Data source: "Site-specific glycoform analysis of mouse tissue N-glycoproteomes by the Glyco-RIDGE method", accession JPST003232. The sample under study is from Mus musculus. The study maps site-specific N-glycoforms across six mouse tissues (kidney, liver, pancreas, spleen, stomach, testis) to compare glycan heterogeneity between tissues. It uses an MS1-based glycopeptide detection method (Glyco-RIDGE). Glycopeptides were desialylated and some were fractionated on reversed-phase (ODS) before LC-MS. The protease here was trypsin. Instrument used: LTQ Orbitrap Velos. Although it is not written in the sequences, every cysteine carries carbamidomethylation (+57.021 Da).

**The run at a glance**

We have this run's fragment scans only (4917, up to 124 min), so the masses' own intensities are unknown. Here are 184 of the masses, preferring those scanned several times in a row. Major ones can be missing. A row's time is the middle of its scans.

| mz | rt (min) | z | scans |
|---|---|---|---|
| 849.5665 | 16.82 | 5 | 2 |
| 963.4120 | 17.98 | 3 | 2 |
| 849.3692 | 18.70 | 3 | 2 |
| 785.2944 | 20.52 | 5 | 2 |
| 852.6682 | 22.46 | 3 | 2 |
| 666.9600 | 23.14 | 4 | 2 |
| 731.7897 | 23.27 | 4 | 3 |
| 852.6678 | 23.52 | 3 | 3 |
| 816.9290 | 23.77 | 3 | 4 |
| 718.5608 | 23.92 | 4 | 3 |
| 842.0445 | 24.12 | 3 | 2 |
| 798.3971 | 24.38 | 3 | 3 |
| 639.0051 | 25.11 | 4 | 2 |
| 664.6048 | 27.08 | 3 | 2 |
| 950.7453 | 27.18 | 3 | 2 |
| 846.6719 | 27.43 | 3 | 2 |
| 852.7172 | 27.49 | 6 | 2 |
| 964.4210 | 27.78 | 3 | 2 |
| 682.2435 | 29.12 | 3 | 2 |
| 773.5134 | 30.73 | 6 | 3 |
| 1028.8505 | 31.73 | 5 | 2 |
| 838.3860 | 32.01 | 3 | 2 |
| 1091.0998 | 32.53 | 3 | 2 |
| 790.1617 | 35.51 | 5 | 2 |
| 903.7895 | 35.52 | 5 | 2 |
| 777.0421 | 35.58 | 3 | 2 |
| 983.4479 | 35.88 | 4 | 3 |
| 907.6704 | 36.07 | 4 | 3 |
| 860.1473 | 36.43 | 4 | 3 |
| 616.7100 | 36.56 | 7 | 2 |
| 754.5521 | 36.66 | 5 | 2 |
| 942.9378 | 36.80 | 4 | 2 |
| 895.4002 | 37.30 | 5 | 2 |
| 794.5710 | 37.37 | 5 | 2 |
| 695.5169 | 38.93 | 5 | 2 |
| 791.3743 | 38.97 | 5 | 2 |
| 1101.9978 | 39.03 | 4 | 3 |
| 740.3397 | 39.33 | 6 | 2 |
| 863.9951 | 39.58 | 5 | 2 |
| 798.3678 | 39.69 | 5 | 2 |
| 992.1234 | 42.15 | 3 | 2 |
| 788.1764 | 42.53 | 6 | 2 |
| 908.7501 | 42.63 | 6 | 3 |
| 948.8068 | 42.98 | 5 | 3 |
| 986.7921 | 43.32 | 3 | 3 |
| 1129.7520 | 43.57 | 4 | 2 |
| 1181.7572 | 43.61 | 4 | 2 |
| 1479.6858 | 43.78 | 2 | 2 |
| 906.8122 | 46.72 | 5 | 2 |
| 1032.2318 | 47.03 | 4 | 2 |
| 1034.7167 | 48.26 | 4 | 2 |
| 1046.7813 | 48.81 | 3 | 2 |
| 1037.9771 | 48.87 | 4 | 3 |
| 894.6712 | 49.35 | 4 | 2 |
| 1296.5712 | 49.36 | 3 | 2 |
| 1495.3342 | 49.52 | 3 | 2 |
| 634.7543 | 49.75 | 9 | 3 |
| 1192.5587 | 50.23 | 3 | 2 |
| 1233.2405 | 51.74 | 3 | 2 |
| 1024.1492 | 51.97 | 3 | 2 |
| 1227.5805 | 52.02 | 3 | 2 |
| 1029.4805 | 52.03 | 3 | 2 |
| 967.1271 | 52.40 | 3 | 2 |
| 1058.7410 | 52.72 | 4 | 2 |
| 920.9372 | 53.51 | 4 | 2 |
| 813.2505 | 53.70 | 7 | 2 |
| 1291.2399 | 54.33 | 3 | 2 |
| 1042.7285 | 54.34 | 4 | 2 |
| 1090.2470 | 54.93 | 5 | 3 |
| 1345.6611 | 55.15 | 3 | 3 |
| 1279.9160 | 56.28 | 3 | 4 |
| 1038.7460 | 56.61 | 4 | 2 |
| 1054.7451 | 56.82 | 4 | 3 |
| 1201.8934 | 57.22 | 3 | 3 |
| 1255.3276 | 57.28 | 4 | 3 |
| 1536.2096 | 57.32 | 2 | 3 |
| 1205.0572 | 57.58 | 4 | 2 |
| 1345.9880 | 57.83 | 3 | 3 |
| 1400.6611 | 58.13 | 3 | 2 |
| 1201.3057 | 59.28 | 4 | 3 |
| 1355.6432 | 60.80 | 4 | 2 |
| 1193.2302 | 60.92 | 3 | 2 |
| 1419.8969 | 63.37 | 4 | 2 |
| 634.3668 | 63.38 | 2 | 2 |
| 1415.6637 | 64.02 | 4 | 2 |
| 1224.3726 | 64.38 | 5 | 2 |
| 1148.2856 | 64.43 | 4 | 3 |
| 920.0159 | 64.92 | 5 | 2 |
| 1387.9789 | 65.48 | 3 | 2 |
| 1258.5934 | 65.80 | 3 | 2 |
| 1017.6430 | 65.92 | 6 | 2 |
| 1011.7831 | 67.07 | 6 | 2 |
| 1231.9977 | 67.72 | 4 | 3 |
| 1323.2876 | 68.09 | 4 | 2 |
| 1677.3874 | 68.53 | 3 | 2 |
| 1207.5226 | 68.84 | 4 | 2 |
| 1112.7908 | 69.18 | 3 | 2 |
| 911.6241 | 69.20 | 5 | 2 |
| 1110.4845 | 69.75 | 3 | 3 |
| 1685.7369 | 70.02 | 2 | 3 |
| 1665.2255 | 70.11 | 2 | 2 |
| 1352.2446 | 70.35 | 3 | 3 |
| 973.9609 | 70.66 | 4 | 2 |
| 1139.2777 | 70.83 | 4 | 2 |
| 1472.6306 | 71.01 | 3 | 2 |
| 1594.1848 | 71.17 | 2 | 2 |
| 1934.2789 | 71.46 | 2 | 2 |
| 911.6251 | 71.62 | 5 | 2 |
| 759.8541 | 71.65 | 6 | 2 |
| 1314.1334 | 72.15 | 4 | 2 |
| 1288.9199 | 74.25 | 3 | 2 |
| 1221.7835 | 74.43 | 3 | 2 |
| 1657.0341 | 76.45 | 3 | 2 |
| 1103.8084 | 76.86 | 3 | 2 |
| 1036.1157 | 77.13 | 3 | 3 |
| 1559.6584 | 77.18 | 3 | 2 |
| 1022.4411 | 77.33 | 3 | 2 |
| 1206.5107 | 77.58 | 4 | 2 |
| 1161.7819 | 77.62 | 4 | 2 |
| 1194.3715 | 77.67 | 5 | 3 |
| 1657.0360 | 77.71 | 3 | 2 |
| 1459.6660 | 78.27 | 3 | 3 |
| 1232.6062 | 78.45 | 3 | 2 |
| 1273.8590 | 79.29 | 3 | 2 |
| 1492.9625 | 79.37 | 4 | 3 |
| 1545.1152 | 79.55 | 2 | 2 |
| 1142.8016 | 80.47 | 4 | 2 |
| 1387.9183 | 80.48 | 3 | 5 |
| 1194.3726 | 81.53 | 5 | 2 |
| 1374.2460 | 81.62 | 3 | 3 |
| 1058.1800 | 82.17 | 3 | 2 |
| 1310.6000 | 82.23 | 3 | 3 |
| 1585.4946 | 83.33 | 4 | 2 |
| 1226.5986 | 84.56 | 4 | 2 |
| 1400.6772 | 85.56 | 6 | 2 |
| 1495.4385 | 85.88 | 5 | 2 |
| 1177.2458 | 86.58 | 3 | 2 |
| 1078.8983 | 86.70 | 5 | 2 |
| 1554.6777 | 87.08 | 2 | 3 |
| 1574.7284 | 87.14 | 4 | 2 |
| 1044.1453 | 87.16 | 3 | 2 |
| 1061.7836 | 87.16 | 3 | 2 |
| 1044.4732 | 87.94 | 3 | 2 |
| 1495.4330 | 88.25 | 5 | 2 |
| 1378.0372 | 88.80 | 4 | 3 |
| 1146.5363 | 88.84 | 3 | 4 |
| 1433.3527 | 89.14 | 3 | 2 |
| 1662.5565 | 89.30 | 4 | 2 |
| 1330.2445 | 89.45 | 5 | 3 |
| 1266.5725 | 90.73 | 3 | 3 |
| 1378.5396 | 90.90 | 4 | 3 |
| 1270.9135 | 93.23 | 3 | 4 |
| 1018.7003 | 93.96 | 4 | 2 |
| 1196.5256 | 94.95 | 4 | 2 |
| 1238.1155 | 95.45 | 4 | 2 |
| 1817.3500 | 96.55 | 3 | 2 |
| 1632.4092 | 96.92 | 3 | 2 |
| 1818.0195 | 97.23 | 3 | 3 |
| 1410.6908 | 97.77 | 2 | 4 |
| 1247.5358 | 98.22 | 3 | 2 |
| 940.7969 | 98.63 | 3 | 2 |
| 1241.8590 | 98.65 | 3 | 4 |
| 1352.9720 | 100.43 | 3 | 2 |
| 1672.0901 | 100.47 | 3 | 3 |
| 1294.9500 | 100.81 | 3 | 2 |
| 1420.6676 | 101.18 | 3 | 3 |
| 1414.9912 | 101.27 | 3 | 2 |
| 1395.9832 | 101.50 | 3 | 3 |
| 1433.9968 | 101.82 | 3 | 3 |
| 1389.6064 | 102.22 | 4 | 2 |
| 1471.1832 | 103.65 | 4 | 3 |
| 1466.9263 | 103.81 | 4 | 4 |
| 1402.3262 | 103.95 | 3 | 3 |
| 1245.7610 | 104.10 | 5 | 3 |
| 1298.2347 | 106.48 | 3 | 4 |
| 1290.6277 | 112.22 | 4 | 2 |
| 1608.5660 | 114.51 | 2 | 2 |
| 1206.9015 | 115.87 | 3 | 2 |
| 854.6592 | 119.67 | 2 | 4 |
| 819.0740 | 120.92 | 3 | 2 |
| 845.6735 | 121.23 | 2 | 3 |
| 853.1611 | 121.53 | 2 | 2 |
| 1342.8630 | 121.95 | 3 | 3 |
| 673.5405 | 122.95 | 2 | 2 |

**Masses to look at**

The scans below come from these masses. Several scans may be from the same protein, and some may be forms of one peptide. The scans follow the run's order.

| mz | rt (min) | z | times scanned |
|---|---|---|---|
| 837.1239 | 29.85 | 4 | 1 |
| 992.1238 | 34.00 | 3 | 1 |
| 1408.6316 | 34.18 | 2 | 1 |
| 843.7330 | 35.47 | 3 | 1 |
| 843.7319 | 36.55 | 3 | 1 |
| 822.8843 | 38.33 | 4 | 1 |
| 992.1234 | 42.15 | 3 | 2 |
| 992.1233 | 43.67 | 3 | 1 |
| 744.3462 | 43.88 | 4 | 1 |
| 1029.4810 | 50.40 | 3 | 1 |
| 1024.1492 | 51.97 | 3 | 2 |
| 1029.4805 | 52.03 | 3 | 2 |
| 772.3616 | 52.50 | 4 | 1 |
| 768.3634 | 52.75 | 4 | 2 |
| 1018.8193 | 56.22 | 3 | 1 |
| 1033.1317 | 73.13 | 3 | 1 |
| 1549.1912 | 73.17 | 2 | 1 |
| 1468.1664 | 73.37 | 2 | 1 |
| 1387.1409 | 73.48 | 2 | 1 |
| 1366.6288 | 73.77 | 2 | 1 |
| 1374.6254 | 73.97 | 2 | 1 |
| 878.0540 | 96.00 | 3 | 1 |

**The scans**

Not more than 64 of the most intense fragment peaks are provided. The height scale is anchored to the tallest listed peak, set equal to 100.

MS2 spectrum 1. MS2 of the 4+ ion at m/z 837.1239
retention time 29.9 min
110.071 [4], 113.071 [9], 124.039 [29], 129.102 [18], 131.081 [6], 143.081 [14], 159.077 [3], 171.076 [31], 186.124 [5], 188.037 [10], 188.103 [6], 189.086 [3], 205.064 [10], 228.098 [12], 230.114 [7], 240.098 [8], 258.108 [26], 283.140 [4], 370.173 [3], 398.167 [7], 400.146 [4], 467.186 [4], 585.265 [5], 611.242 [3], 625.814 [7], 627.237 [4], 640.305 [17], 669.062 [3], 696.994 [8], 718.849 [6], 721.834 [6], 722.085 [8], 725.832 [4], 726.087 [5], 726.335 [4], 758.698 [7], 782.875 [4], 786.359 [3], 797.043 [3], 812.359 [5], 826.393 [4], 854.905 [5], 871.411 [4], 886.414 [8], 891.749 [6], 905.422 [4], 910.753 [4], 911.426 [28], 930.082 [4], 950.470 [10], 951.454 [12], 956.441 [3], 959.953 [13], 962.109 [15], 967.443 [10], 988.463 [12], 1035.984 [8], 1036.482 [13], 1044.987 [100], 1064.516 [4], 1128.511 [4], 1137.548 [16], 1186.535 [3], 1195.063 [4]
Matches:
1. GM[Oxidation]P[Oxidation]GSP[Oxidation]GGPGNDGKP[Oxidation]GPP[Oxidation]GSQGESGRP[Oxidation]GPP[Oxidation]GPSGPR (25%)
Marked peaks: 1044.987 = y22++, 171.076 = P[Oxidation]G internal, 911.426 = y19++, 258.108 = P[Oxidation]GS internal, 640.305 = y20+++, 1137.548 = y24++, 962.109 = y31+++, 143.081 = P[Oxidation]G-CO internal, 1036.482 = y22-NH3++, 959.953 = y20++, 228.098 = P[Oxidation]GG internal, 988.463 = y21++, 950.470 = y10, 205.064 = b2, 1035.984 = y22-H2O++, 696.994 = y22+++, 886.414 = y28+++, 240.098 = P[Oxidation]GS-H2O internal, 625.814 = y13++, 398.167 = b5-CH4SO, 758.698 = y24+++, 718.849 = y15++, 854.905 = y18++, 186.124 = GK internal, 1195.063 = y25++, 905.422 = y29+++, 826.393 = y17++, 782.875 = y16++, 797.043 = y25+++

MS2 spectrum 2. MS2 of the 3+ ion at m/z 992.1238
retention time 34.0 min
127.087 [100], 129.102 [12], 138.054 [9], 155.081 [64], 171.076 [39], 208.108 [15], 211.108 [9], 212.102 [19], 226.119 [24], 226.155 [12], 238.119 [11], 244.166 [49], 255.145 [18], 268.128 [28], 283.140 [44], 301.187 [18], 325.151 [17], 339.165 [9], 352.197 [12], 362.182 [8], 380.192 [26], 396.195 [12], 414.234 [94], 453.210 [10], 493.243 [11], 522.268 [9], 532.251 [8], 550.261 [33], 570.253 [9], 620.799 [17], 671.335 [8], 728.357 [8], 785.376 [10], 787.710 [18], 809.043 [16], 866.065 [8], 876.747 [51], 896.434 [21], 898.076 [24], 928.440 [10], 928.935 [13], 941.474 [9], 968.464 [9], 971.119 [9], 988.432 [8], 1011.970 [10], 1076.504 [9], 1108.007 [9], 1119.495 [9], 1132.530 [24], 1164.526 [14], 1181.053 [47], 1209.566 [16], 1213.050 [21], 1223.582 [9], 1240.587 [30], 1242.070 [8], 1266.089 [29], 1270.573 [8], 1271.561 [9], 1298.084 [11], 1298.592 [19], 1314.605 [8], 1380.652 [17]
Matches:
1. GPAGPP[Oxidation]GPP[Oxidation]GASGSP[Oxidation]GLQGM[Oxidation]P[Oxidation]GERGGP[Oxidation]GSP[Oxidation]GPK (75%)
Marked peaks: 127.087 = a2, 414.234 = y4, 155.081 = b2, 244.166 = y2, 1181.053 = y26-CH4SO++, 283.140 = b4, 171.076 = P[Oxidation]G internal, 550.261 = b7, 1240.587 = y13, 1266.089 = y28-CH4SO++, 268.128 = GPP[Oxidation] internal, 380.192 = b5, 1132.530 = y25-CH4SO++, 226.119 = b3, 896.434 = y19-CH4SO++, 1213.050 = y26++, 1298.592 = y28++ M+1, 301.187 = y3, 255.145 = a4, 1380.652 = y15-CH4SO, 325.151 = GPP[Oxidation]G internal, 620.799 = y13++, 208.108 = b3-H2O, 1164.526 = y25++, 928.935 = y19++ M+1, 129.102 = y1-H2O, 226.155 = y2-H2O, 352.197 = a5, 1298.084 = y28++, 493.243 = b6, 785.376 = y9, 928.440 = y19++, 339.165 = AGPP[Oxidation] internal, 522.268 = a7, 1108.007 = y24++, 941.474 = y10, 1271.561 = b16-H2O, 211.108 = PP[Oxidation] internal, 671.335 = y7, 532.251 = b7-H2O, 362.182 = b5-H2O, 728.357 = y8

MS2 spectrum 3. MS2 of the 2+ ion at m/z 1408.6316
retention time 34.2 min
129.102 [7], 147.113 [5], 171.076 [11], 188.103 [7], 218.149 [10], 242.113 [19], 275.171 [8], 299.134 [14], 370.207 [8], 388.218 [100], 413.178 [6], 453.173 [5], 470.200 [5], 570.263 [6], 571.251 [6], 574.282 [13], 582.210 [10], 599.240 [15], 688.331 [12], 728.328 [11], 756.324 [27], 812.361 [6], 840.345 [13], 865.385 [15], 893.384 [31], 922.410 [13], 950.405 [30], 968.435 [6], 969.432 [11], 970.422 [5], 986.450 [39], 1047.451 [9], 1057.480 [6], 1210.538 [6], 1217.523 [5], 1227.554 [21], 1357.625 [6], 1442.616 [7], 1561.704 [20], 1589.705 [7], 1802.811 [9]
Matches:
1. GGP[Oxidation]GERGEHGPP[Oxidation]GPAGFP[Oxidation]GAP[Oxidation]GQNGEP[Oxidation]GAK (65%)
Marked peaks: 388.218 = y4, 986.450 = y10, 893.384 = b9, 950.405 = b10, 756.324 = b8, 1227.554 = y13, 1561.704 = a17, 242.113 = P[Oxidation]GA internal, 865.385 = a9, 599.240 = P[Oxidation]GQNGE internal, 299.134 = P[Oxidation]GQ internal, 922.410 = a10, 574.282 = y6, 688.331 = y7, 171.076 = GP[Oxidation] internal, 728.328 = a8, 969.432 = y10-NH3, 218.149 = y2, 1047.451 = b11, 275.171 = y3, 370.207 = y4-H2O, 129.102 = y1-H2O, 1442.616 = b16, 1589.705 = b17, 413.178 = P[Oxidation]GQN internal, 1210.538 = y13-NH3, 1057.480 = y11, 570.263 = b6, 968.435 = y10-H2O, 1217.523 = b13, 470.200 = P[Oxidation]GQNG internal, 147.113 = y1

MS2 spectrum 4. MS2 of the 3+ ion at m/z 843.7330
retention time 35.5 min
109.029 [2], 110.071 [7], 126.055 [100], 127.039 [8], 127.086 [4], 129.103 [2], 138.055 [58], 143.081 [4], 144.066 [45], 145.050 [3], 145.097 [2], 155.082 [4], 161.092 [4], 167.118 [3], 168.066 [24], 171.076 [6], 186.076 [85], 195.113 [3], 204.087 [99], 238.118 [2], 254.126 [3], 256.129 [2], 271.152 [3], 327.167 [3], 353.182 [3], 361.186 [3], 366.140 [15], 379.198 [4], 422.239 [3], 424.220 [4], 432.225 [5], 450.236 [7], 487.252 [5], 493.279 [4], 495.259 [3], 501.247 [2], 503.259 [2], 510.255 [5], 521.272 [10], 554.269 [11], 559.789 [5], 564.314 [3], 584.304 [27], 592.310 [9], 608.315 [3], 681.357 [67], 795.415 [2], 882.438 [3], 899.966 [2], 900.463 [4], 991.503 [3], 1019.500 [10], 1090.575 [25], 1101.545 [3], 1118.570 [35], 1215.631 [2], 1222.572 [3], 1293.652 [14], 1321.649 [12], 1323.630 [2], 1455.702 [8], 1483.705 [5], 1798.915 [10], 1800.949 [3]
Matches:
1. NRPADVAASHVPPPSAAAA and O-linked sugar of composition HexNAc2Hex2 (+730.264 Da), position not fixed by the fragments (90%)
Marked peaks: 204.087 = oxonium HexNAc, 186.076 = oxonium HexNAc-H2O, 681.357 = y8, 138.055 = oxonium HexNAc fragment, 144.066 = oxonium HexNAc fragment, 1118.570 = b11, 584.304 = y7, 1090.575 = a11, 168.066 = oxonium HexNAc-2H2O, 366.140 = oxonium HexHexNAc, 554.269 = b5, 1019.500 = b10, 521.272 = PPPSAA internal, 1798.915 = Y0, 450.236 = y10-H2O++, 110.071 = Imm-H, 510.255 = b10++, 559.789 = b11++, 487.252 = y6, 424.220 = PPSAA internal, 379.198 = PPPS internal, 161.092 = y2, 143.081 = y2-H2O, 900.463 = Y0++ M+1, 495.259 = PPSAAA internal, 608.315 = b12++, 882.438 = b9, 327.167 = PSAA internal, 991.503 = a10, 353.182 = PPSA internal, 195.113 = PP internal, 1101.545 = b11-NH3, 271.152 = b2, 167.118 = PP-CO internal, 254.126 = b2-NH3, 501.247 = b10-H2O++, 238.118 = PSA-H2O internal, 795.415 = b8, 899.966 = Y0++, 1215.631 = b12, 256.129 = PSA internal

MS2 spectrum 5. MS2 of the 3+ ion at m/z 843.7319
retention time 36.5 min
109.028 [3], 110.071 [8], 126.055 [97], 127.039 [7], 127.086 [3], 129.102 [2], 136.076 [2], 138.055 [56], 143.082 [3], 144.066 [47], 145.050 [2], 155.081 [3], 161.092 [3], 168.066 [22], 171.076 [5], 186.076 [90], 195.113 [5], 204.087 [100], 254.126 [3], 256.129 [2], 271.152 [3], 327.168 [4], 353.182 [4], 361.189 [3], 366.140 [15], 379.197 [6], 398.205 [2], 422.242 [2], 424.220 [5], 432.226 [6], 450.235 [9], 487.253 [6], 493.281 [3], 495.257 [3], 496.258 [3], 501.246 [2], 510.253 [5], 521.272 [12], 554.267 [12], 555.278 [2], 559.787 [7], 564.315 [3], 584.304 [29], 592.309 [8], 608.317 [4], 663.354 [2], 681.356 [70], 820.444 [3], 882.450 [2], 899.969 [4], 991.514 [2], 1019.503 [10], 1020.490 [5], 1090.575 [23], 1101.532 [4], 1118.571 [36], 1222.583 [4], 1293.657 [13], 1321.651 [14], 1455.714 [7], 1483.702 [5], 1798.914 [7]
Matches:
1. NRPADVAASHVPPPSAAAA, carrying O-linked sugar of composition HexNAc2Hex2 (+730.264 Da) at an undetermined site (90%)
Marked peaks: 204.087 = oxonium HexNAc, 186.076 = oxonium HexNAc-H2O, 681.356 = y8, 138.055 = oxonium HexNAc fragment, 144.066 = oxonium HexNAc fragment, 1118.571 = b11, 584.304 = y7, 1090.575 = a11, 168.066 = oxonium HexNAc-2H2O, 366.140 = oxonium HexHexNAc, 554.267 = b5, 521.272 = PPPSAA internal, 1019.503 = b10, 450.235 = y10-H2O++, 110.071 = Imm-H, 1798.914 = Y0, 559.787 = b11++, 379.197 = PPPS internal, 487.253 = y6, 424.220 = PPSAA internal, 510.253 = b10++, 195.113 = PP internal, 899.969 = Y0++, 608.317 = b12++, 353.182 = PPSA internal, 1101.532 = b11-NH3, 327.168 = b6++, 143.082 = y2-H2O, 161.092 = y2, 495.257 = PPSAAA internal, 271.152 = b2, 254.126 = b2-NH3, 398.205 = b8++, 663.354 = y8-H2O, 882.450 = b9, 501.246 = b10-H2O++, 256.129 = PSA internal

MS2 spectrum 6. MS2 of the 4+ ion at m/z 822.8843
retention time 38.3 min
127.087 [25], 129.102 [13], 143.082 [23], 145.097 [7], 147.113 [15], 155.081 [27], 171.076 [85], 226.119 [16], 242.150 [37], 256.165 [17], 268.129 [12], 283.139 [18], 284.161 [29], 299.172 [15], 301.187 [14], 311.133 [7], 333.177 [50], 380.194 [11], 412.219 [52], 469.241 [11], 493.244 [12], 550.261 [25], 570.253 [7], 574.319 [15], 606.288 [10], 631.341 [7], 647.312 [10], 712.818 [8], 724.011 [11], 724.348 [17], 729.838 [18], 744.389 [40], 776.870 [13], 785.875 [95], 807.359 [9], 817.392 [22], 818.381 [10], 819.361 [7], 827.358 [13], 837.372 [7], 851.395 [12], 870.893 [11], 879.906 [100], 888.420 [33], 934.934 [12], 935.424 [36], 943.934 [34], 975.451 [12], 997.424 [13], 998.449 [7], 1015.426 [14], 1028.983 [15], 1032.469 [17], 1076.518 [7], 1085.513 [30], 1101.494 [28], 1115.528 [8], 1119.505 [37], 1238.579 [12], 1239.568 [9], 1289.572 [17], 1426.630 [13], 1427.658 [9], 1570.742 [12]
Matches:
1. GPAGPP[Oxidation]GPP[Oxidation]GASGSP[Oxidation]GLQGMP[Oxidation]GERGGP[Oxidation]GSP[Oxidation]GP[Oxidation]KGEK (75%)
Marked peaks: 879.906 = y18++, 785.875 = y16++, 171.076 = P[Oxidation]G internal, 412.219 = P[Oxidation]GLQ internal, 333.177 = y3, 744.389 = y7, 1119.505 = b14, 242.150 = LQ internal, 935.424 = y19-NH3++, 943.934 = y19++, 888.420 = b11, 1085.513 = y22++, 284.161 = P[Oxidation]GL internal, 1101.494 = b14-H2O, 155.081 = b2, 127.087 = a2, 550.261 = b7, 143.082 = P[Oxidation]G-CO internal, 283.139 = b4, 1289.572 = b16, 1032.469 = b13, 724.348 = y22+++ M+1, 226.119 = b3, 299.172 = GLQ internal, 574.319 = y5, 1028.983 = y21++, 147.113 = y1, 776.870 = y16-H2O++, 129.102 = y1-H2O, 851.395 = y17++, 934.934 = y19-H2O++, 1570.742 = y16, 268.129 = GPP[Oxidation] internal, 975.451 = b12, 493.244 = b6, 469.241 = P[Oxidation]GLQG internal, 870.893 = y18-H2O++, 724.011 = y22+++, 380.194 = b5, 647.312 = b8, 818.381 = prec-H2O++++, 1115.528 = y12, 631.341 = y6

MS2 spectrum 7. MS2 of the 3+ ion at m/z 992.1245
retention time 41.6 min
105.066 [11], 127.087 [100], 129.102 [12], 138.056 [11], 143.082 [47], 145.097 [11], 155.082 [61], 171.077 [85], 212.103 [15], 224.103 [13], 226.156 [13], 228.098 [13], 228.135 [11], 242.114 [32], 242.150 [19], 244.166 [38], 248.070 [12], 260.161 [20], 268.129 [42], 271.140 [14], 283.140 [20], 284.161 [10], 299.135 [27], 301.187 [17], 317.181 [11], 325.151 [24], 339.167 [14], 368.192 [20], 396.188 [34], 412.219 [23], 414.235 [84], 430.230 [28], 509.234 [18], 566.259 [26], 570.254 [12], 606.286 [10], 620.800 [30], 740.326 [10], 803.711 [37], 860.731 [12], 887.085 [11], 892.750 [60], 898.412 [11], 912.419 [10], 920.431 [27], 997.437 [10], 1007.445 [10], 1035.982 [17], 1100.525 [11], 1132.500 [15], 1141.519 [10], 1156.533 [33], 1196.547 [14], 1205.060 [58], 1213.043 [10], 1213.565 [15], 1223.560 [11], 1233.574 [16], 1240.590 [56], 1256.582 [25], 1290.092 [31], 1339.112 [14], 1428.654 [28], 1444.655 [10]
Matches:
1. GP[Oxidation]AGPP[Oxidation]GPP[Oxidation]GASGSP[Oxidation]GLQGMP[Oxidation]GERGGP[Oxidation]GSP[Oxidation]GPK (40%)
Marked peaks: 127.087 = GP-CO internal, 171.077 = b2, 414.235 = y4, 155.082 = GP internal, 1205.060 = y26++, 1240.590 = y13, 143.082 = a2, 268.129 = GPP[Oxidation] internal, 244.166 = y2, 396.188 = b5, 1156.533 = y25++, 242.114 = b3, 1290.092 = y28++, 620.800 = y13++, 1428.654 = y15, 920.431 = y19++, 299.135 = b4, 566.259 = b7, 325.151 = GPP[Oxidation]G internal, 412.219 = P[Oxidation]GLQ internal, 368.192 = a5, 242.150 = LQ internal, 509.234 = b6, 1035.982 = y22++, 301.187 = y3, 1233.574 = y27++, 271.140 = a4, 339.167 = P[Oxidation]AGP internal, 1196.547 = y26-NH3++, 228.098 = GGP[Oxidation] internal, 226.156 = y2-H2O, 224.103 = b3-H2O, 129.102 = y1-H2O, 1223.560 = y13-NH3, 284.161 = y3-NH3

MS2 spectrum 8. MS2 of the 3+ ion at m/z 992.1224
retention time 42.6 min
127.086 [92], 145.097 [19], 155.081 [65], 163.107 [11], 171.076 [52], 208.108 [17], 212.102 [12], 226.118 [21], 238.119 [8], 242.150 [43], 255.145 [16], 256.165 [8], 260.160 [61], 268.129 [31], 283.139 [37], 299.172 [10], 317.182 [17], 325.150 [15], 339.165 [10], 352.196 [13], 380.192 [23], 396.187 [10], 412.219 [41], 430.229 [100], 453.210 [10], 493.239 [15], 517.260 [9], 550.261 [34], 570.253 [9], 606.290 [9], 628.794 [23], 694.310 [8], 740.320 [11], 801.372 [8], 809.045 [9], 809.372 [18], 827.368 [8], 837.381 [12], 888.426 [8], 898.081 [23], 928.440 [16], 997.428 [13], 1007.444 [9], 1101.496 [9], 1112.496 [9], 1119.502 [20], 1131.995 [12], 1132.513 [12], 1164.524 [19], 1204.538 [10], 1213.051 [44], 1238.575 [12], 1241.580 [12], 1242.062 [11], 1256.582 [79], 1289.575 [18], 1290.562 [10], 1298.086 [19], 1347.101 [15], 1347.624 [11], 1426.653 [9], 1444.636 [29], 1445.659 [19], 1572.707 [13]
Matches:
1. GPAGPP[Oxidation]GPP[Oxidation]GASGSP[Oxidation]GLQGMP[Oxidation]GERGGP[Oxidation]GSP[Oxidation]GP[Oxidation]K (75%)
Marked peaks: 430.229 = y4, 127.086 = a2, 1256.582 = y13, 155.081 = b2, 260.160 = y2, 171.076 = P[Oxidation]G internal, 1213.051 = y26++, 242.150 = y2-H2O, 412.219 = y4-H2O, 283.139 = b4, 550.261 = b7, 268.129 = GPP[Oxidation] internal, 1444.636 = y15, 628.794 = y13++, 380.192 = b5, 226.118 = b3, 1119.502 = b14, 1298.086 = y28++, 1164.524 = y25++, 1289.575 = b16, 317.182 = y3, 208.108 = b3-H2O, 928.440 = y19++, 255.145 = a4, 325.150 = GPP[Oxidation]G internal, 493.239 = b6, 352.196 = a5, 1572.707 = y16, 1238.575 = y13-H2O, 1204.538 = y26-NH3++, 339.165 = AGPP[Oxidation] internal, 299.172 = y3-H2O, 517.260 = y5, 1101.496 = b14-H2O, 694.310 = y14++, 888.426 = b11, 801.372 = y9

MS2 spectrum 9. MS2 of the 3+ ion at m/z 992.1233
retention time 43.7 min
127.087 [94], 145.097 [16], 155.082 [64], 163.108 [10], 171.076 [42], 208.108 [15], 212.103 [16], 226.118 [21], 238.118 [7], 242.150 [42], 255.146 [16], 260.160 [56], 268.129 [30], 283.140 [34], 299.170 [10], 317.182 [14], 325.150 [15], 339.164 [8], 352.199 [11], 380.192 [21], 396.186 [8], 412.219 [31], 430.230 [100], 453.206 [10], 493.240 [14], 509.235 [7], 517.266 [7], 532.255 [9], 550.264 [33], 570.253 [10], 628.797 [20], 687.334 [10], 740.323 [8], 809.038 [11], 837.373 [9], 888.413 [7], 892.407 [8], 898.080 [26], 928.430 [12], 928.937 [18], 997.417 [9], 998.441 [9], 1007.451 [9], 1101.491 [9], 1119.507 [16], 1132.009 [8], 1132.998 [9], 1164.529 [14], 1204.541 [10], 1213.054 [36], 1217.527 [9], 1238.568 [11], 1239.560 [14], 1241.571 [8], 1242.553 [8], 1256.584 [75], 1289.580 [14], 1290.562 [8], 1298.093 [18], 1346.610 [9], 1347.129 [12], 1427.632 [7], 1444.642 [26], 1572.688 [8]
Matches:
1. GPAGPP[Oxidation]GPP[Oxidation]GASGSP[Oxidation]GLQGMP[Oxidation]GERGGP[Oxidation]GSP[Oxidation]GP[Oxidation]K (75%)
Marked peaks: 430.230 = y4, 127.087 = a2, 1256.584 = y13, 155.082 = b2, 260.160 = y2, 171.076 = P[Oxidation]G internal, 242.150 = y2-H2O, 1213.054 = y26++, 283.140 = b4, 550.264 = b7, 412.219 = y4-H2O, 268.129 = GPP[Oxidation] internal, 1444.642 = y15, 226.118 = b3, 380.192 = b5, 628.797 = y13++, 928.937 = y19++ M+1, 1298.093 = y28++, 255.146 = a4, 1119.507 = b14, 208.108 = b3-H2O, 325.150 = GPP[Oxidation]G internal, 1239.560 = y13-NH3, 317.182 = y3, 1289.580 = b16, 1164.529 = y25++, 493.240 = b6, 928.430 = y19++, 1238.568 = y13-H2O, 352.199 = a5, 299.170 = y3-H2O, 687.334 = y7, 1204.541 = y26-NH3++, 1346.610 = y29++, 1101.491 = b14-H2O, 532.255 = b7-H2O, 1241.571 = y27++, 339.164 = AGPP[Oxidation] internal, 888.413 = b11, 1427.632 = y15-NH3, 517.266 = y5, 509.235 = P[Oxidation]GPP[Oxidation]GA internal

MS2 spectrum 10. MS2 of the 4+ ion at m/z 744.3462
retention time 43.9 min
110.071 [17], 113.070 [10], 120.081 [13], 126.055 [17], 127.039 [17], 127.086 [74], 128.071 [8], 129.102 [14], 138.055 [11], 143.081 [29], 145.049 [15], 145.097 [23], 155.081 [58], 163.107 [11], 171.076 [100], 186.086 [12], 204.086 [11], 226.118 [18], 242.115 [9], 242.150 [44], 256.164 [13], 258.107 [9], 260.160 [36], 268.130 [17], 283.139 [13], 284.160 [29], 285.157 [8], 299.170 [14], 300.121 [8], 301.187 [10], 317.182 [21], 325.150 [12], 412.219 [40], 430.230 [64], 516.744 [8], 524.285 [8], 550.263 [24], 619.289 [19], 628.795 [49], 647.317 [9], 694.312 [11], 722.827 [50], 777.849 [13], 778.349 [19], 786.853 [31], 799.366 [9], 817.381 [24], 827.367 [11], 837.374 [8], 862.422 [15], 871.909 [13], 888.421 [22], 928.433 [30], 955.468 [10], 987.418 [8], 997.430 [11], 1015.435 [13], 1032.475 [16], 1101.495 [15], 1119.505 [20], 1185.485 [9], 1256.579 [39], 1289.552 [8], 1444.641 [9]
Matches:
1. GPAGP[Oxidation]PGPP[Oxidation]GASGSP[Oxidation]GLQGMP[Oxidation]GERGGP[Oxidation]GSP[Oxidation]GP[Oxidation]K (75%)
Marked peaks: 171.076 = GP[Oxidation] internal, 127.086 = a2, 430.230 = y4, 155.081 = b2, 722.827 = y15++, 628.795 = y13++, 242.150 = y2-H2O, 412.219 = y4-H2O, 1256.579 = y13, 260.160 = y2, 786.853 = y16++, 928.433 = y19++, 284.160 = P[Oxidation]GL internal, 143.081 = GP[Oxidation]-CO internal, 817.381 = b10, 550.263 = b7, 888.421 = b11, 317.182 = y3, 1119.505 = b14, 619.289 = y19+++, 778.349 = y16-NH3++, 226.118 = b3, 268.130 = GP[Oxidation]P internal, 1032.475 = b13, 1101.495 = b14-H2O, 129.102 = y1-H2O, 299.170 = y3-H2O, 871.909 = y18++, 283.139 = b4, 777.849 = y16-H2O++, 325.150 = GP[Oxidation]PG internal, 186.086 = QG internal, 694.312 = y14++, 647.317 = b8, 242.115 = AGP[Oxidation] internal, 1444.641 = y15, 799.366 = b10-H2O, 258.107 = GSP[Oxidation] internal

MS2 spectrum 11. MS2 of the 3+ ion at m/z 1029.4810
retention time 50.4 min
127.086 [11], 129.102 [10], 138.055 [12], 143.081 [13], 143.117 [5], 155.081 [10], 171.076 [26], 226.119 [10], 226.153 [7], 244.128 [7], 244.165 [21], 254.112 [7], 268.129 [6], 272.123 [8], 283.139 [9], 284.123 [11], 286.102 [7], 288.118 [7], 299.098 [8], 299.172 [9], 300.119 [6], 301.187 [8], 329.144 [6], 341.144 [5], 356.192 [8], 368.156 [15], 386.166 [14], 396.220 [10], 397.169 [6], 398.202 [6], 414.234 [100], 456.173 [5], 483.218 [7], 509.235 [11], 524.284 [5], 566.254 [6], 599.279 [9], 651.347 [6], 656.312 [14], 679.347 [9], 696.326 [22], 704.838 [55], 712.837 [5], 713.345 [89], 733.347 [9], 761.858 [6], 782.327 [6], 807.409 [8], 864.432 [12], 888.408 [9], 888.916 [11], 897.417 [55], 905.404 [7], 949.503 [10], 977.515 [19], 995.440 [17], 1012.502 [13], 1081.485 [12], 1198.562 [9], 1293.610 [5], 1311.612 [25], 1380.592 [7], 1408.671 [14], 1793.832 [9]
Matches:
1. GDSGP[Oxidation]P[Oxidation]GPQGLQGIP[Oxidation]GTGGPP[Oxidation]GENGKP[Oxidation]GEP[Oxidation]GPK (20%)
2. GDSGPP[Oxidation]GP[Oxidation]QGLQGIP[Oxidation]GTGGPP[Oxidation]GENGKP[Oxidation]GEP[Oxidation]GPK (20%)
Same sequence; the site is what is uncertain.
Marked peaks, taking the likeliest candidate: 414.234 = y4, 713.345 = y7, 897.417 = y19++, 704.838 = y14++, 171.076 = GP[Oxidation] internal, 1311.612 = y13, 696.326 = y7-NH3, 244.165 = y2, 995.440 = b11, 386.166 = P[Oxidation]GTGG internal, 656.312 = y13++, 1408.671 = y14, 1012.502 = y10, 143.081 = GP[Oxidation]-CO internal, 888.916 = y19-H2O++ M+1, 509.235 = P[Oxidation]P[Oxidation]GPQ internal, 127.086 = GP-CO internal, 284.123 = GP[Oxidation]P[Oxidation] internal, 155.081 = GP internal, 226.119 = PQ internal, 129.102 = y1-H2O, 299.172 = QGL internal, 888.408 = y19-H2O++, 283.139 = GPQ internal, 599.279 = P[Oxidation]GENGK internal, 1793.832 = y19, 733.347 = y15++, 1198.562 = y12, 272.123 = P[Oxidation]GT internal, 299.098 = b4-H2O, 301.187 = y3, 356.192 = GLQG internal, 254.112 = P[Oxidation]GT-H2O internal, 226.153 = y2-H2O, 483.218 = P[Oxidation]GTGGP internal, 329.144 = P[Oxidation]GTG internal, 268.129 = P[Oxidation]GP internal, 300.119 = P[Oxidation]GE internal, 761.858 = y16++, 566.254 = P[Oxidation]P[Oxidation]GPQG internal, 397.169 = PP[Oxidation]GE internal, 341.144 = GP[Oxidation]P[Oxidation]G internal, 1293.610 = b14, 524.284 = PQGLQ internal

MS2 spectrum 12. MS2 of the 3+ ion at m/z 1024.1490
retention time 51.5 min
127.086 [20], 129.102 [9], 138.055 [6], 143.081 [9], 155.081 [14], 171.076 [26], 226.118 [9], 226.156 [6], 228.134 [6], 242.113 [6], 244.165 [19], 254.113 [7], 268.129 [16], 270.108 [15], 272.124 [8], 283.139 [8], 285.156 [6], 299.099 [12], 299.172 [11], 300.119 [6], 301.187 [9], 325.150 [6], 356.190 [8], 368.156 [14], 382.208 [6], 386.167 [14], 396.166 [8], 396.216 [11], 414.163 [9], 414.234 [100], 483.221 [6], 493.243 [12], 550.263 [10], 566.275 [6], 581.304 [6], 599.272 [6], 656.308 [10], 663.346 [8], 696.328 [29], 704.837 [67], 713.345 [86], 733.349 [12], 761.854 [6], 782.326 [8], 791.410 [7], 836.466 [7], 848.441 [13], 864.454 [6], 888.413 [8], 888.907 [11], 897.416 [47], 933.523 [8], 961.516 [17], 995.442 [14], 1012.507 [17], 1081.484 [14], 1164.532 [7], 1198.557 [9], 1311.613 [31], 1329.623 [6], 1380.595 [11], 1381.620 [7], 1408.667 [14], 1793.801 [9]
Matches:
1. GDSGPP[Oxidation]GPQGLQGIP[Oxidation]GTGGPP[Oxidation]GENGKP[Oxidation]GEP[Oxidation]GPK (35%)
Marked peaks: 414.234 = y4, 713.345 = y7, 704.837 = y14++, 897.416 = y19++, 1311.613 = y13, 171.076 = P[Oxidation]G internal, 127.086 = GP-CO internal, 244.165 = y2, 1012.507 = y10, 268.129 = GPP[Oxidation] internal, 155.081 = GP internal, 1408.667 = y14, 386.167 = a5, 299.099 = b4-H2O, 493.243 = PP[Oxidation]GPQ internal, 733.349 = y15++, 888.907 = y19-NH3++, 299.172 = QGL internal, 656.308 = y13++, 550.263 = PP[Oxidation]GPQG internal, 1198.557 = y12, 414.163 = b5, 226.118 = PQ internal, 143.081 = P[Oxidation]G-CO internal, 129.102 = y1-H2O, 301.187 = y3, 272.124 = P[Oxidation]GT internal, 283.139 = GPQ internal, 356.190 = GLQG internal, 888.413 = y19-H2O++, 254.113 = P[Oxidation]GT-H2O internal, 1164.532 = b13, 325.150 = GPP[Oxidation]G internal, 226.156 = y2-H2O, 483.221 = P[Oxidation]GTGGP internal, 581.304 = PQGLQG internal, 242.113 = SGP internal, 761.854 = y16++, 300.119 = P[Oxidation]GE internal

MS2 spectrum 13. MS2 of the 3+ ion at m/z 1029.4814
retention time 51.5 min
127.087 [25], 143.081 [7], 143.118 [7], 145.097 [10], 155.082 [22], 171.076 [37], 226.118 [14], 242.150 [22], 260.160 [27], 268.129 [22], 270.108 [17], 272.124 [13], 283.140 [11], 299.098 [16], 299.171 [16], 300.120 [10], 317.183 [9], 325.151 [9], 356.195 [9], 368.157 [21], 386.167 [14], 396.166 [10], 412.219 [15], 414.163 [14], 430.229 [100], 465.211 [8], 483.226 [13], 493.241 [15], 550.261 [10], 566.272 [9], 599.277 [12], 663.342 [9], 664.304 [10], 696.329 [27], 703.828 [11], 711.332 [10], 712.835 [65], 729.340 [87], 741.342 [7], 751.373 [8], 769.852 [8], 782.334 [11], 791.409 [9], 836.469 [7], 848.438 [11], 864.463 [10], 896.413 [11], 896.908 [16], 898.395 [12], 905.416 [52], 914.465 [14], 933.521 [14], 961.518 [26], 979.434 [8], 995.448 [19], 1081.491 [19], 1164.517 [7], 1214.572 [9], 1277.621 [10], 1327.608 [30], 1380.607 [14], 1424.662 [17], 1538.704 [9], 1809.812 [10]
Matches:
1. GDSGPP[Oxidation]GPQGLQGIP[Oxidation]GTGGPP[Oxidation]GENGKP[Oxidation]GEP[Oxidation]GP[Oxidation]K (35%)
Marked peaks: 430.229 = y4, 729.340 = y7, 712.835 = y14++, 905.416 = y19++, 171.076 = P[Oxidation]G internal, 1327.608 = y13, 260.160 = y2, 127.087 = GP-CO internal, 242.150 = y2-H2O, 268.129 = GPP[Oxidation] internal, 155.082 = GP internal, 1424.662 = y14, 299.171 = y3-H2O, 299.098 = b4-H2O, 896.908 = y19-NH3++, 412.219 = y4-H2O, 493.241 = PP[Oxidation]GPQ internal, 914.465 = y9, 414.163 = b5, 386.167 = a5, 226.118 = PQ internal, 272.124 = P[Oxidation]GT internal, 599.277 = y6-NH3, 703.828 = y14-H2O++, 283.140 = GPQ internal, 896.413 = y19-H2O++, 664.304 = y13++, 711.332 = y7-H2O, 1809.812 = y19, 300.120 = P[Oxidation]GE internal, 1277.621 = b14, 550.261 = PP[Oxidation]GPQG internal, 317.183 = y3, 1214.572 = y12, 325.151 = GPP[Oxidation]G internal, 1538.704 = y16, 356.195 = GLQG internal, 979.434 = b11, 769.852 = y16++, 1164.517 = b13, 143.081 = P[Oxidation]G-CO internal, 741.342 = y15++

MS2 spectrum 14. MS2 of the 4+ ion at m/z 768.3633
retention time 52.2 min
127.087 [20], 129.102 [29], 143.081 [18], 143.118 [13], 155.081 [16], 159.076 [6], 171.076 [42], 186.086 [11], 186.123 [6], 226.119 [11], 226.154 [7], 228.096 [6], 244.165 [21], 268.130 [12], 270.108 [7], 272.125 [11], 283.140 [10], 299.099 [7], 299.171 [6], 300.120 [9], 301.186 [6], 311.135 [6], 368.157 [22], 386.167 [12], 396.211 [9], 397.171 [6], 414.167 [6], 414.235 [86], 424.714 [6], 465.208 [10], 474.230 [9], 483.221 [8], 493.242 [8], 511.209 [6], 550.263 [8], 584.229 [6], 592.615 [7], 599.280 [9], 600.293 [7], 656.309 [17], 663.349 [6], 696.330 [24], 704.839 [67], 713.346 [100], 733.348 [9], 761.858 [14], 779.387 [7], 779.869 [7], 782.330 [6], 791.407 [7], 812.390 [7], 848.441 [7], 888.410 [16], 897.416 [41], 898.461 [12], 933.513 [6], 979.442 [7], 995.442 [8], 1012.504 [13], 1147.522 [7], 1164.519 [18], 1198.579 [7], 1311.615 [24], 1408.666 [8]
Matches:
1. GDSGPP[Oxidation]GPQGLQGIP[Oxidation]GTGGPP[Oxidation]GENGKP[Oxidation]GEP[Oxidation]GPK (70%)
Marked peaks: 713.346 = y7, 414.235 = y4, 704.839 = y14++, 171.076 = P[Oxidation]G internal, 897.416 = y19++, 129.102 = y1-H2O, 1311.615 = y13, 244.165 = y2, 127.087 = GP-CO internal, 1164.519 = b13, 143.081 = P[Oxidation]G-CO internal, 656.309 = y13++, 155.081 = GP internal, 888.410 = y19-H2O++, 761.858 = y16++, 1012.504 = y10, 386.167 = P[Oxidation]GTGG internal, 898.461 = y9, 268.130 = GPP[Oxidation] internal, 272.125 = P[Oxidation]GT internal, 186.086 = QG internal, 226.119 = PQ internal, 283.140 = GPQ internal, 733.348 = y15++, 599.280 = P[Oxidation]GENGK internal, 300.120 = P[Oxidation]GE internal, 1408.666 = y14, 493.242 = PP[Oxidation]GPQ internal, 483.221 = P[Oxidation]GTGGP internal, 550.263 = PP[Oxidation]GPQG internal, 299.099 = b4-H2O, 979.442 = b11, 226.154 = y2-H2O, 600.293 = y6, 1198.579 = y12, 812.390 = y17++, 299.171 = QGL internal, 186.123 = GK internal, 301.186 = y3, 159.076 = GT internal, 584.229 = b7, 397.171 = PP[Oxidation]GE internal

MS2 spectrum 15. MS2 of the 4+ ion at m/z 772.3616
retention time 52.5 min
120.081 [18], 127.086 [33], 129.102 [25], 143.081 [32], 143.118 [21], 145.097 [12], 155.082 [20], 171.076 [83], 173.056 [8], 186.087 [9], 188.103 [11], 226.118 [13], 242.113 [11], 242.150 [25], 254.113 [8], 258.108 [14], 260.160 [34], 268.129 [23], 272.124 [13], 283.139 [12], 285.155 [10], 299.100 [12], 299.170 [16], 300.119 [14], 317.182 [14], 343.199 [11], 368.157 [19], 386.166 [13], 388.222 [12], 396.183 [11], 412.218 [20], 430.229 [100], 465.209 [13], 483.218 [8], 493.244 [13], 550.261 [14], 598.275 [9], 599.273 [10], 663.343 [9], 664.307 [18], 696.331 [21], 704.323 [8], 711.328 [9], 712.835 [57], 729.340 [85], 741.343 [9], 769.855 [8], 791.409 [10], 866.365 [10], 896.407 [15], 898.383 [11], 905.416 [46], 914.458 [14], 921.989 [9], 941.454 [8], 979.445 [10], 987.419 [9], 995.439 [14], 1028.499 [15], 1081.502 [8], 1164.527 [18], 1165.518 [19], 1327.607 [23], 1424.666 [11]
Matches:
1. GDSGPP[Oxidation]GPQGLQGIP[Oxidation]GTGGPP[Oxidation]GENGKP[Oxidation]GEP[Oxidation]GP[Oxidation]K (35%)
Marked peaks: 430.229 = y4, 729.340 = y7, 171.076 = P[Oxidation]G internal, 712.835 = y14++, 905.416 = y19++, 260.160 = y2, 127.086 = GP-CO internal, 143.081 = P[Oxidation]G-CO internal, 129.102 = y1-H2O, 242.150 = y2-H2O, 1327.607 = y13, 268.129 = GPP[Oxidation] internal, 155.082 = GP internal, 412.218 = y4-H2O, 664.307 = y13++, 1164.527 = b13, 299.170 = y3-H2O, 1028.499 = y10, 896.407 = y19-H2O++, 317.182 = y3, 550.261 = PP[Oxidation]GPQG internal, 300.119 = P[Oxidation]GE internal, 914.458 = y9, 272.124 = P[Oxidation]GT internal, 386.166 = P[Oxidation]GTGG internal, 226.118 = PQ internal, 283.139 = GPQ internal, 299.100 = b4-H2O, 1424.666 = y14, 242.113 = SGP internal, 599.273 = y6-NH3, 866.365 = b10, 979.445 = b11, 741.343 = y15++, 598.275 = y6-H2O, 186.087 = QG internal, 711.328 = y7-H2O, 173.056 = b2, 769.855 = y16++, 254.113 = P[Oxidation]GT-H2O internal, 704.323 = y14-NH3++, 483.218 = P[Oxidation]GTGGP internal

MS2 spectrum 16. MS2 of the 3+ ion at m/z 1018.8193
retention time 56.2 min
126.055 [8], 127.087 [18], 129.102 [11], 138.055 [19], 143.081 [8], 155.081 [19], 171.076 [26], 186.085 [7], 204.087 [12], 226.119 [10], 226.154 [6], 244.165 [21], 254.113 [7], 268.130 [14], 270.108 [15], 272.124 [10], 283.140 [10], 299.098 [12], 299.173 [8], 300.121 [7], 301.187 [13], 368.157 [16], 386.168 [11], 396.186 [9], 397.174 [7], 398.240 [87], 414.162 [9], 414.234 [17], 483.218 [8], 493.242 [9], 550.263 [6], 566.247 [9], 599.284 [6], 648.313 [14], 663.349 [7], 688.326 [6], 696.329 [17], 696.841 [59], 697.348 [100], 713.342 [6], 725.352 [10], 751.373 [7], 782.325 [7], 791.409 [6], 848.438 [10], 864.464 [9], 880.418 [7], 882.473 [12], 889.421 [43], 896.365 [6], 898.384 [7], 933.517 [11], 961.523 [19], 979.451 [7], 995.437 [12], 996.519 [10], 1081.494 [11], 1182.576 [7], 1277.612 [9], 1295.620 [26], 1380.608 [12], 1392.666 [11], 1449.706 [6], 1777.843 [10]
Matches:
1. GDSGPP[Oxidation]GPQGLQGIP[Oxidation]GTGGPP[Oxidation]GENGKP[Oxidation]GEPGPK (30%)
2. GDSGPP[Oxidation]GPQGLQGIP[Oxidation]GTGGPP[Oxidation]GENGKPGEP[Oxidation]GPK (5%)
Same sequence; the site is what is uncertain.
Marked peaks, taking the likeliest candidate: 697.348 = y7, 398.240 = y4, 696.841 = y14++, 889.421 = y19++, 1295.620 = y13, 171.076 = P[Oxidation]G internal, 244.165 = y2, 155.081 = GP internal, 127.087 = GP-CO internal, 648.313 = y13++, 268.130 = GPP[Oxidation] internal, 301.187 = y3, 299.098 = b4-H2O, 882.473 = y9, 129.102 = y1-H2O, 1392.666 = y14, 386.168 = a5, 272.124 = P[Oxidation]GT internal, 996.519 = y10, 226.119 = PQ internal, 283.140 = GPQ internal, 1777.843 = y19, 725.352 = y15++, 493.242 = PP[Oxidation]GPQ internal, 414.162 = b5, 864.464 = y9-H2O, 396.186 = P[Oxidation]GPQ internal, 1277.612 = b14, 143.081 = P[Oxidation]G-CO internal, 299.173 = QGL internal, 483.218 = P[Oxidation]GTGGP internal, 300.121 = P[Oxidation]GE internal, 979.451 = b11, 186.085 = QG internal, 397.174 = PP[Oxidation]GE internal, 1182.576 = y12, 880.418 = y19-H2O++, 254.113 = P[Oxidation]GT-H2O internal, 226.154 = y2-H2O, 550.263 = PP[Oxidation]GPQG internal, 1449.706 = y15, 688.326 = y14-NH3++

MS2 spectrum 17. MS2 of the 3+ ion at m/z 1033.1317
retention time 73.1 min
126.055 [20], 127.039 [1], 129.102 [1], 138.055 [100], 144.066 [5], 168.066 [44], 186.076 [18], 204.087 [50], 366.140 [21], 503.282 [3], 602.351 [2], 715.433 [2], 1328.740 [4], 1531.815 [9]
Matches:
1. GVNETLLVNELK with an N-glycan of about 1769 Da, composition not settled (90%)
Marked peaks: 138.055 = oxonium HexNAc fragment, 204.087 = oxonium HexNAc, 168.066 = oxonium HexNAc-2H2O, 366.140 = oxonium HexHexNAc, 186.076 = oxonium HexNAc-H2O, 1531.815 = Y1, 144.066 = oxonium HexNAc fragment, 1328.740 = Y0, 503.282 = y4, 715.433 = y6, 602.351 = y5, 129.102 = a2

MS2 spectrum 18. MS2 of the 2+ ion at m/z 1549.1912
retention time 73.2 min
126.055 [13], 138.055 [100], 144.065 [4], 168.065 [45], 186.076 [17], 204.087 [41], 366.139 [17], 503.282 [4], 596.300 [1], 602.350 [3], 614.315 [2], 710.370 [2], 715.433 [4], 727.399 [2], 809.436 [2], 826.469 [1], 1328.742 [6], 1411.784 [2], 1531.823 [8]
Matches:
1. GVNETLLVNELK with an N-glycan of about 1769 Da, composition not settled (90%)
Marked peaks: 138.055 = oxonium HexNAc fragment, 168.065 = oxonium HexNAc-2H2O, 204.087 = oxonium HexNAc, 366.139 = oxonium HexHexNAc, 186.076 = oxonium HexNAc-H2O, 1531.823 = Y1, 1328.742 = Y0, 144.065 = oxonium HexNAc fragment, 503.282 = y4, 715.433 = y6, 602.350 = y5, 727.399 = b7, 710.370 = b7-NH3, 614.315 = b6, 809.436 = b8-NH3, 826.469 = b8, 596.300 = b6-H2O

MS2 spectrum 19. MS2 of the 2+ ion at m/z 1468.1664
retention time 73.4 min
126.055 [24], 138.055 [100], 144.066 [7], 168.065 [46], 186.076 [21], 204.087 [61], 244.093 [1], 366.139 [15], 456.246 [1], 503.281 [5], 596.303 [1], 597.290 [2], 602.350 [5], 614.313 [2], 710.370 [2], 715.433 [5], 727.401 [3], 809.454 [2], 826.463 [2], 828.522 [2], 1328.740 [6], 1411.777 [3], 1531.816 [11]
Matches:
1. GVNETLLVNELK with an N-glycan of about 1607 Da, composition not settled (90%)
Marked peaks: 138.055 = oxonium HexNAc fragment, 204.087 = oxonium HexNAc, 168.065 = oxonium HexNAc-2H2O, 186.076 = oxonium HexNAc-H2O, 366.139 = oxonium HexHexNAc, 1531.816 = Y1, 144.066 = oxonium HexNAc fragment, 1328.740 = Y0, 503.281 = y4, 602.350 = y5, 715.433 = y6, 727.401 = b7, 614.313 = b6, 710.370 = b7-NH3, 826.463 = b8, 828.522 = y7, 597.290 = b6-NH3, 456.246 = LVNE internal, 244.093 = NE internal, 596.303 = b6-H2O

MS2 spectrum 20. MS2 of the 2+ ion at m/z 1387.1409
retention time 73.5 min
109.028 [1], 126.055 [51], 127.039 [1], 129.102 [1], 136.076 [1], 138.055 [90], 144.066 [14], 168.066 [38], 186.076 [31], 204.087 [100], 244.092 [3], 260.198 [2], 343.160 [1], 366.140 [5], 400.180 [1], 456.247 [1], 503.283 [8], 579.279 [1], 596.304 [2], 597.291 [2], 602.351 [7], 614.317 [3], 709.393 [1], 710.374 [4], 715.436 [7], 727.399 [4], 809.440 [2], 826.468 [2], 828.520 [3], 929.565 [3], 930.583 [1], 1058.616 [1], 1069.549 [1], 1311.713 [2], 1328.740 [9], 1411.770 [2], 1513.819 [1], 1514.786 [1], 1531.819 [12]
Matches:
1. GVNETLLVNELK carrying about 1445 Da of N-glycan of unsettled composition (90%)
Marked peaks: 204.087 = oxonium HexNAc, 138.055 = oxonium HexNAc fragment, 168.066 = oxonium HexNAc-2H2O, 186.076 = oxonium HexNAc-H2O, 144.066 = oxonium HexNAc fragment, 1531.819 = Y1, 1328.740 = Y0, 503.283 = y4, 602.351 = y5, 715.436 = y6, 366.140 = oxonium HexHexNAc, 710.374 = b7-NH3, 727.399 = b7, 828.520 = y7, 244.092 = NE internal, 929.565 = y8, 614.317 = b6, 596.304 = b6-H2O, 826.468 = b8, 809.440 = b8-NH3, 597.291 = b6-NH3, 260.198 = y2, 129.102 = a2, 1069.549 = b10, 400.180 = b4, 456.247 = LVNE internal, 343.160 = VNE internal, 709.393 = b7-H2O, 1058.616 = y9

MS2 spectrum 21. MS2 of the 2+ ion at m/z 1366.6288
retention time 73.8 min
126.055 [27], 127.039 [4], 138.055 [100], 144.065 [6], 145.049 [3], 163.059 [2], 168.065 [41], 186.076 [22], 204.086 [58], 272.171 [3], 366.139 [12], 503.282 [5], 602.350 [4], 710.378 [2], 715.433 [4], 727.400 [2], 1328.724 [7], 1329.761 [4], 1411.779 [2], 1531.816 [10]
Matches:
1. GVNETLLVNELK with an N-glycan of about 1404 Da, composition not settled (90%)
Marked peaks: 138.055 = oxonium HexNAc fragment, 204.086 = oxonium HexNAc, 168.065 = oxonium HexNAc-2H2O, 186.076 = oxonium HexNAc-H2O, 366.139 = oxonium HexHexNAc, 1531.816 = Y1, 1328.724 = Y0, 144.065 = oxonium HexNAc fragment, 503.282 = y4, 602.350 = y5, 715.433 = y6, 727.400 = b7, 710.378 = b7-NH3

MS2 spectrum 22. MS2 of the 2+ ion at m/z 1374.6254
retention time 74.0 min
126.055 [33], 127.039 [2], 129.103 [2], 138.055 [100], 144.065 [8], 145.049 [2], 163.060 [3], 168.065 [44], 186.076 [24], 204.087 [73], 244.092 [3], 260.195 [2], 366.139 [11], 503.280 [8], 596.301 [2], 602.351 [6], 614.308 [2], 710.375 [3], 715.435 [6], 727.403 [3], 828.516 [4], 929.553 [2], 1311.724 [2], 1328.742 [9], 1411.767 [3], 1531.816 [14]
Matches:
1. GVN[Glycan:HexNAc3Hex5]ETLLVNELK (90%)
Marked peaks: 138.055 = oxonium HexNAc fragment, 204.087 = oxonium HexNAc, 168.065 = oxonium HexNAc-2H2O, 186.076 = oxonium HexNAc-H2O, 1531.816 = Y1, 366.139 = oxonium HexHexNAc, 1328.742 = Y0, 144.065 = oxonium HexNAc fragment, 503.280 = y4, 715.435 = y6, 602.351 = y5, 828.516 = y7, 727.403 = b7, 244.092 = NE internal, 710.375 = b7-NH3, 614.308 = b6, 929.553 = y8, 596.301 = b6-H2O, 260.195 = y2, 129.103 = a2

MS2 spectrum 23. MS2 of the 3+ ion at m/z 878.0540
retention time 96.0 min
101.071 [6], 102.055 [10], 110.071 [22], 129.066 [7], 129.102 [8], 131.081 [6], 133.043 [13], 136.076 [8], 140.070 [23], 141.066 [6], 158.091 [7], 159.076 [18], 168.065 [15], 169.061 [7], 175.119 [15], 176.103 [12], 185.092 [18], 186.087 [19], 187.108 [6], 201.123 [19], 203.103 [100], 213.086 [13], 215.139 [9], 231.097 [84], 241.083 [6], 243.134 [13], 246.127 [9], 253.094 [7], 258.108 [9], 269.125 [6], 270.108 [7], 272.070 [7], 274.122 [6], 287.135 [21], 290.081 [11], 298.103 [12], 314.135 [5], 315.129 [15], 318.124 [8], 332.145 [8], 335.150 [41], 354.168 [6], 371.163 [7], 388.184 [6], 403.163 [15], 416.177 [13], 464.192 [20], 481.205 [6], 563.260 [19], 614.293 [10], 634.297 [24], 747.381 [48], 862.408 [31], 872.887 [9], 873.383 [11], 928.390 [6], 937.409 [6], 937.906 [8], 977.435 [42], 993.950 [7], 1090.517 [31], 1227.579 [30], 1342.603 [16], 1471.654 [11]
Matches:
1. TETGQELECLQ[Deamidated]DHLDDLAVECR (99%)
Marked peaks: 203.103 = a2, 231.097 = b2, 747.381 = y6, 977.435 = y8, 335.150 = y2, 1090.517 = y9, 862.408 = y7, 1227.579 = y10, 634.297 = y5, 110.071 = Imm-H, 287.135 = TGQ internal, 464.192 = y3, 563.260 = y4, 186.087 = GQ internal, 159.076 = TG internal, 1342.603 = y11, 315.129 = GQE internal, 175.119 = y1, 403.163 = LEC internal, 243.134 = EL internal, 416.177 = ETGQ internal, 213.086 = b2-H2O, 133.043 = Imm-C(cam), 873.383 = y14++ M+1, 290.081 = EC internal, 1471.654 = y12, 614.293 = y10++, 102.055 = Imm-E, 258.108 = QE internal, 215.139 = EL-CO internal, 246.127 = CL-CO internal, 872.887 = y14++, 332.145 = b3, 937.906 = y15++ M+1, 318.124 = y2-NH3, 993.950 = y16++, 158.091 = y1-NH3, 272.070 = EC-H2O internal, 253.094 = DH internal, 269.125 = TGQ-H2O internal, 274.122 = CL internal, 937.409 = y15++, 101.071 = Imm-Q, 481.205 = DHLD internal, 141.066 = TG-H2O internal, 131.081 = TG-CO internal, 314.135 = b3-H2O

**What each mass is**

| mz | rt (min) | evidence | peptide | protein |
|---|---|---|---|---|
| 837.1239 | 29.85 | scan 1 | GM[Oxidation]P[Oxidation]GSP[Oxidation]GGPGNDGKP[Oxidation]GPP[Oxidation]GSQGESGRP[Oxidation]GPP[Oxidation]GPSGPR (only a guess) | Col3a1, if the peptide is right |
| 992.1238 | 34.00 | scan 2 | GPAGPP[Oxidation]GPP[Oxidation]GASGSP[Oxidation]GLQGM[Oxidation]P[Oxidation]GERGGP[Oxidation]GSP[Oxidation]GPK (uncertain) | Col3a1, if the peptide is right |
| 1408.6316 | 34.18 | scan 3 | GGP[Oxidation]GERGEHGPP[Oxidation]GPAGFP[Oxidation]GAP[Oxidation]GQNGEP[Oxidation]GAK (uncertain) | Col3a1, if the peptide is right |
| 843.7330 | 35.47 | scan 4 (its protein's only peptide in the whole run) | NRPADVAASHVPPPSAAAA, carrying O-linked sugar of composition HexNAc2Hex2 (+730.264 Da) at an undetermined site | Pltp (rests on one peptide) |
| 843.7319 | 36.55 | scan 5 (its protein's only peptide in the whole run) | NRPADVAASHVPPPSAAAA and O-linked sugar of composition HexNAc2Hex2 (+730.264 Da), position not fixed by the fragments | Pltp (rests on one peptide) |
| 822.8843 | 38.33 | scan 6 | GPAGPP[Oxidation]GPP[Oxidation]GASGSP[Oxidation]GLQGMP[Oxidation]GERGGP[Oxidation]GSP[Oxidation]GP[Oxidation]KGEK (uncertain) | Col3a1, if the peptide is right |
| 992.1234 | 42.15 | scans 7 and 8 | GPAGPP[Oxidation]GPP[Oxidation]GASGSP[Oxidation]GLQGMP[Oxidation]GERGGP[Oxidation]GSP[Oxidation]GP[Oxidation]K (uncertain) | Col3a1, if the peptide is right |
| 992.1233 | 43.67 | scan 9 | GPAGPP[Oxidation]GPP[Oxidation]GASGSP[Oxidation]GLQGMP[Oxidation]GERGGP[Oxidation]GSP[Oxidation]GP[Oxidation]K (uncertain) | Col3a1, if the peptide is right |
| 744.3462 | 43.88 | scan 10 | GPAGP[Oxidation]PGPP[Oxidation]GASGSP[Oxidation]GLQGMP[Oxidation]GERGGP[Oxidation]GSP[Oxidation]GP[Oxidation]K (uncertain) | Col3a1, if the peptide is right |
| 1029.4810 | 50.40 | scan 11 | GDSGP[Oxidation]P[Oxidation]GPQGLQGIP[Oxidation]GTGGPP[Oxidation]GENGKP[Oxidation]GEP[Oxidation]GPK (only a guess) | Col3a1, if the peptide is right |
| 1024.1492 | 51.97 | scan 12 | GDSGPP[Oxidation]GPQGLQGIP[Oxidation]GTGGPP[Oxidation]GENGKP[Oxidation]GEP[Oxidation]GPK (only a guess) | Col3a1, if the peptide is right |
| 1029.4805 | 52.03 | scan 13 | GDSGPP[Oxidation]GPQGLQGIP[Oxidation]GTGGPP[Oxidation]GENGKP[Oxidation]GEP[Oxidation]GP[Oxidation]K (only a guess) | Col3a1, if the peptide is right |
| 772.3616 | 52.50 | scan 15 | GDSGPP[Oxidation]GPQGLQGIP[Oxidation]GTGGPP[Oxidation]GENGKP[Oxidation]GEP[Oxidation]GP[Oxidation]K (only a guess) | Col3a1, if the peptide is right |
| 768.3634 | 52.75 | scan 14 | GDSGPP[Oxidation]GPQGLQGIP[Oxidation]GTGGPP[Oxidation]GENGKP[Oxidation]GEP[Oxidation]GPK (uncertain) | Col3a1, if the peptide is right |
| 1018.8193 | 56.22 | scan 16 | GDSGPP[Oxidation]GPQGLQGIP[Oxidation]GTGGPP[Oxidation]GENGKP[Oxidation]GEPGPK (only a guess) | Col3a1, if the peptide is right |
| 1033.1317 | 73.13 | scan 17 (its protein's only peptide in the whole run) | GVNETLLVNELK, glycosylated (about 1769 Da of glycan, composition uncertain) | Postn (rests on one peptide) |
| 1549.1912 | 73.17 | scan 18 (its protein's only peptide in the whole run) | GVNETLLVNELK with an N-glycan of about 1769 Da, composition not settled | Postn (rests on one peptide) |
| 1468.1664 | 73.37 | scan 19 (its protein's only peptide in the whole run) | GVNETLLVNELK carrying about 1607 Da of N-glycan of unsettled composition | Postn (rests on one peptide) |
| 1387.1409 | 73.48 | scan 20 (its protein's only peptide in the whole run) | GVNETLLVNELK with an N-glycan of about 1445 Da, composition not settled | Postn (rests on one peptide) |
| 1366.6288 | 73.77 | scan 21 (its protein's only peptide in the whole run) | GVNETLLVNELK carrying about 1404 Da of N-glycan of unsettled composition | Postn (rests on one peptide) |
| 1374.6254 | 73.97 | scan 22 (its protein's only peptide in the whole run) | GVN[Glycan:HexNAc3Hex5]ETLLVNELK | Postn (rests on one peptide) |
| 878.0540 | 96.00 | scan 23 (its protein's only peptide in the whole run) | TETGQELECLQ[Deamidated]DHLDDLAVECR | Glg1 (rests on one peptide) |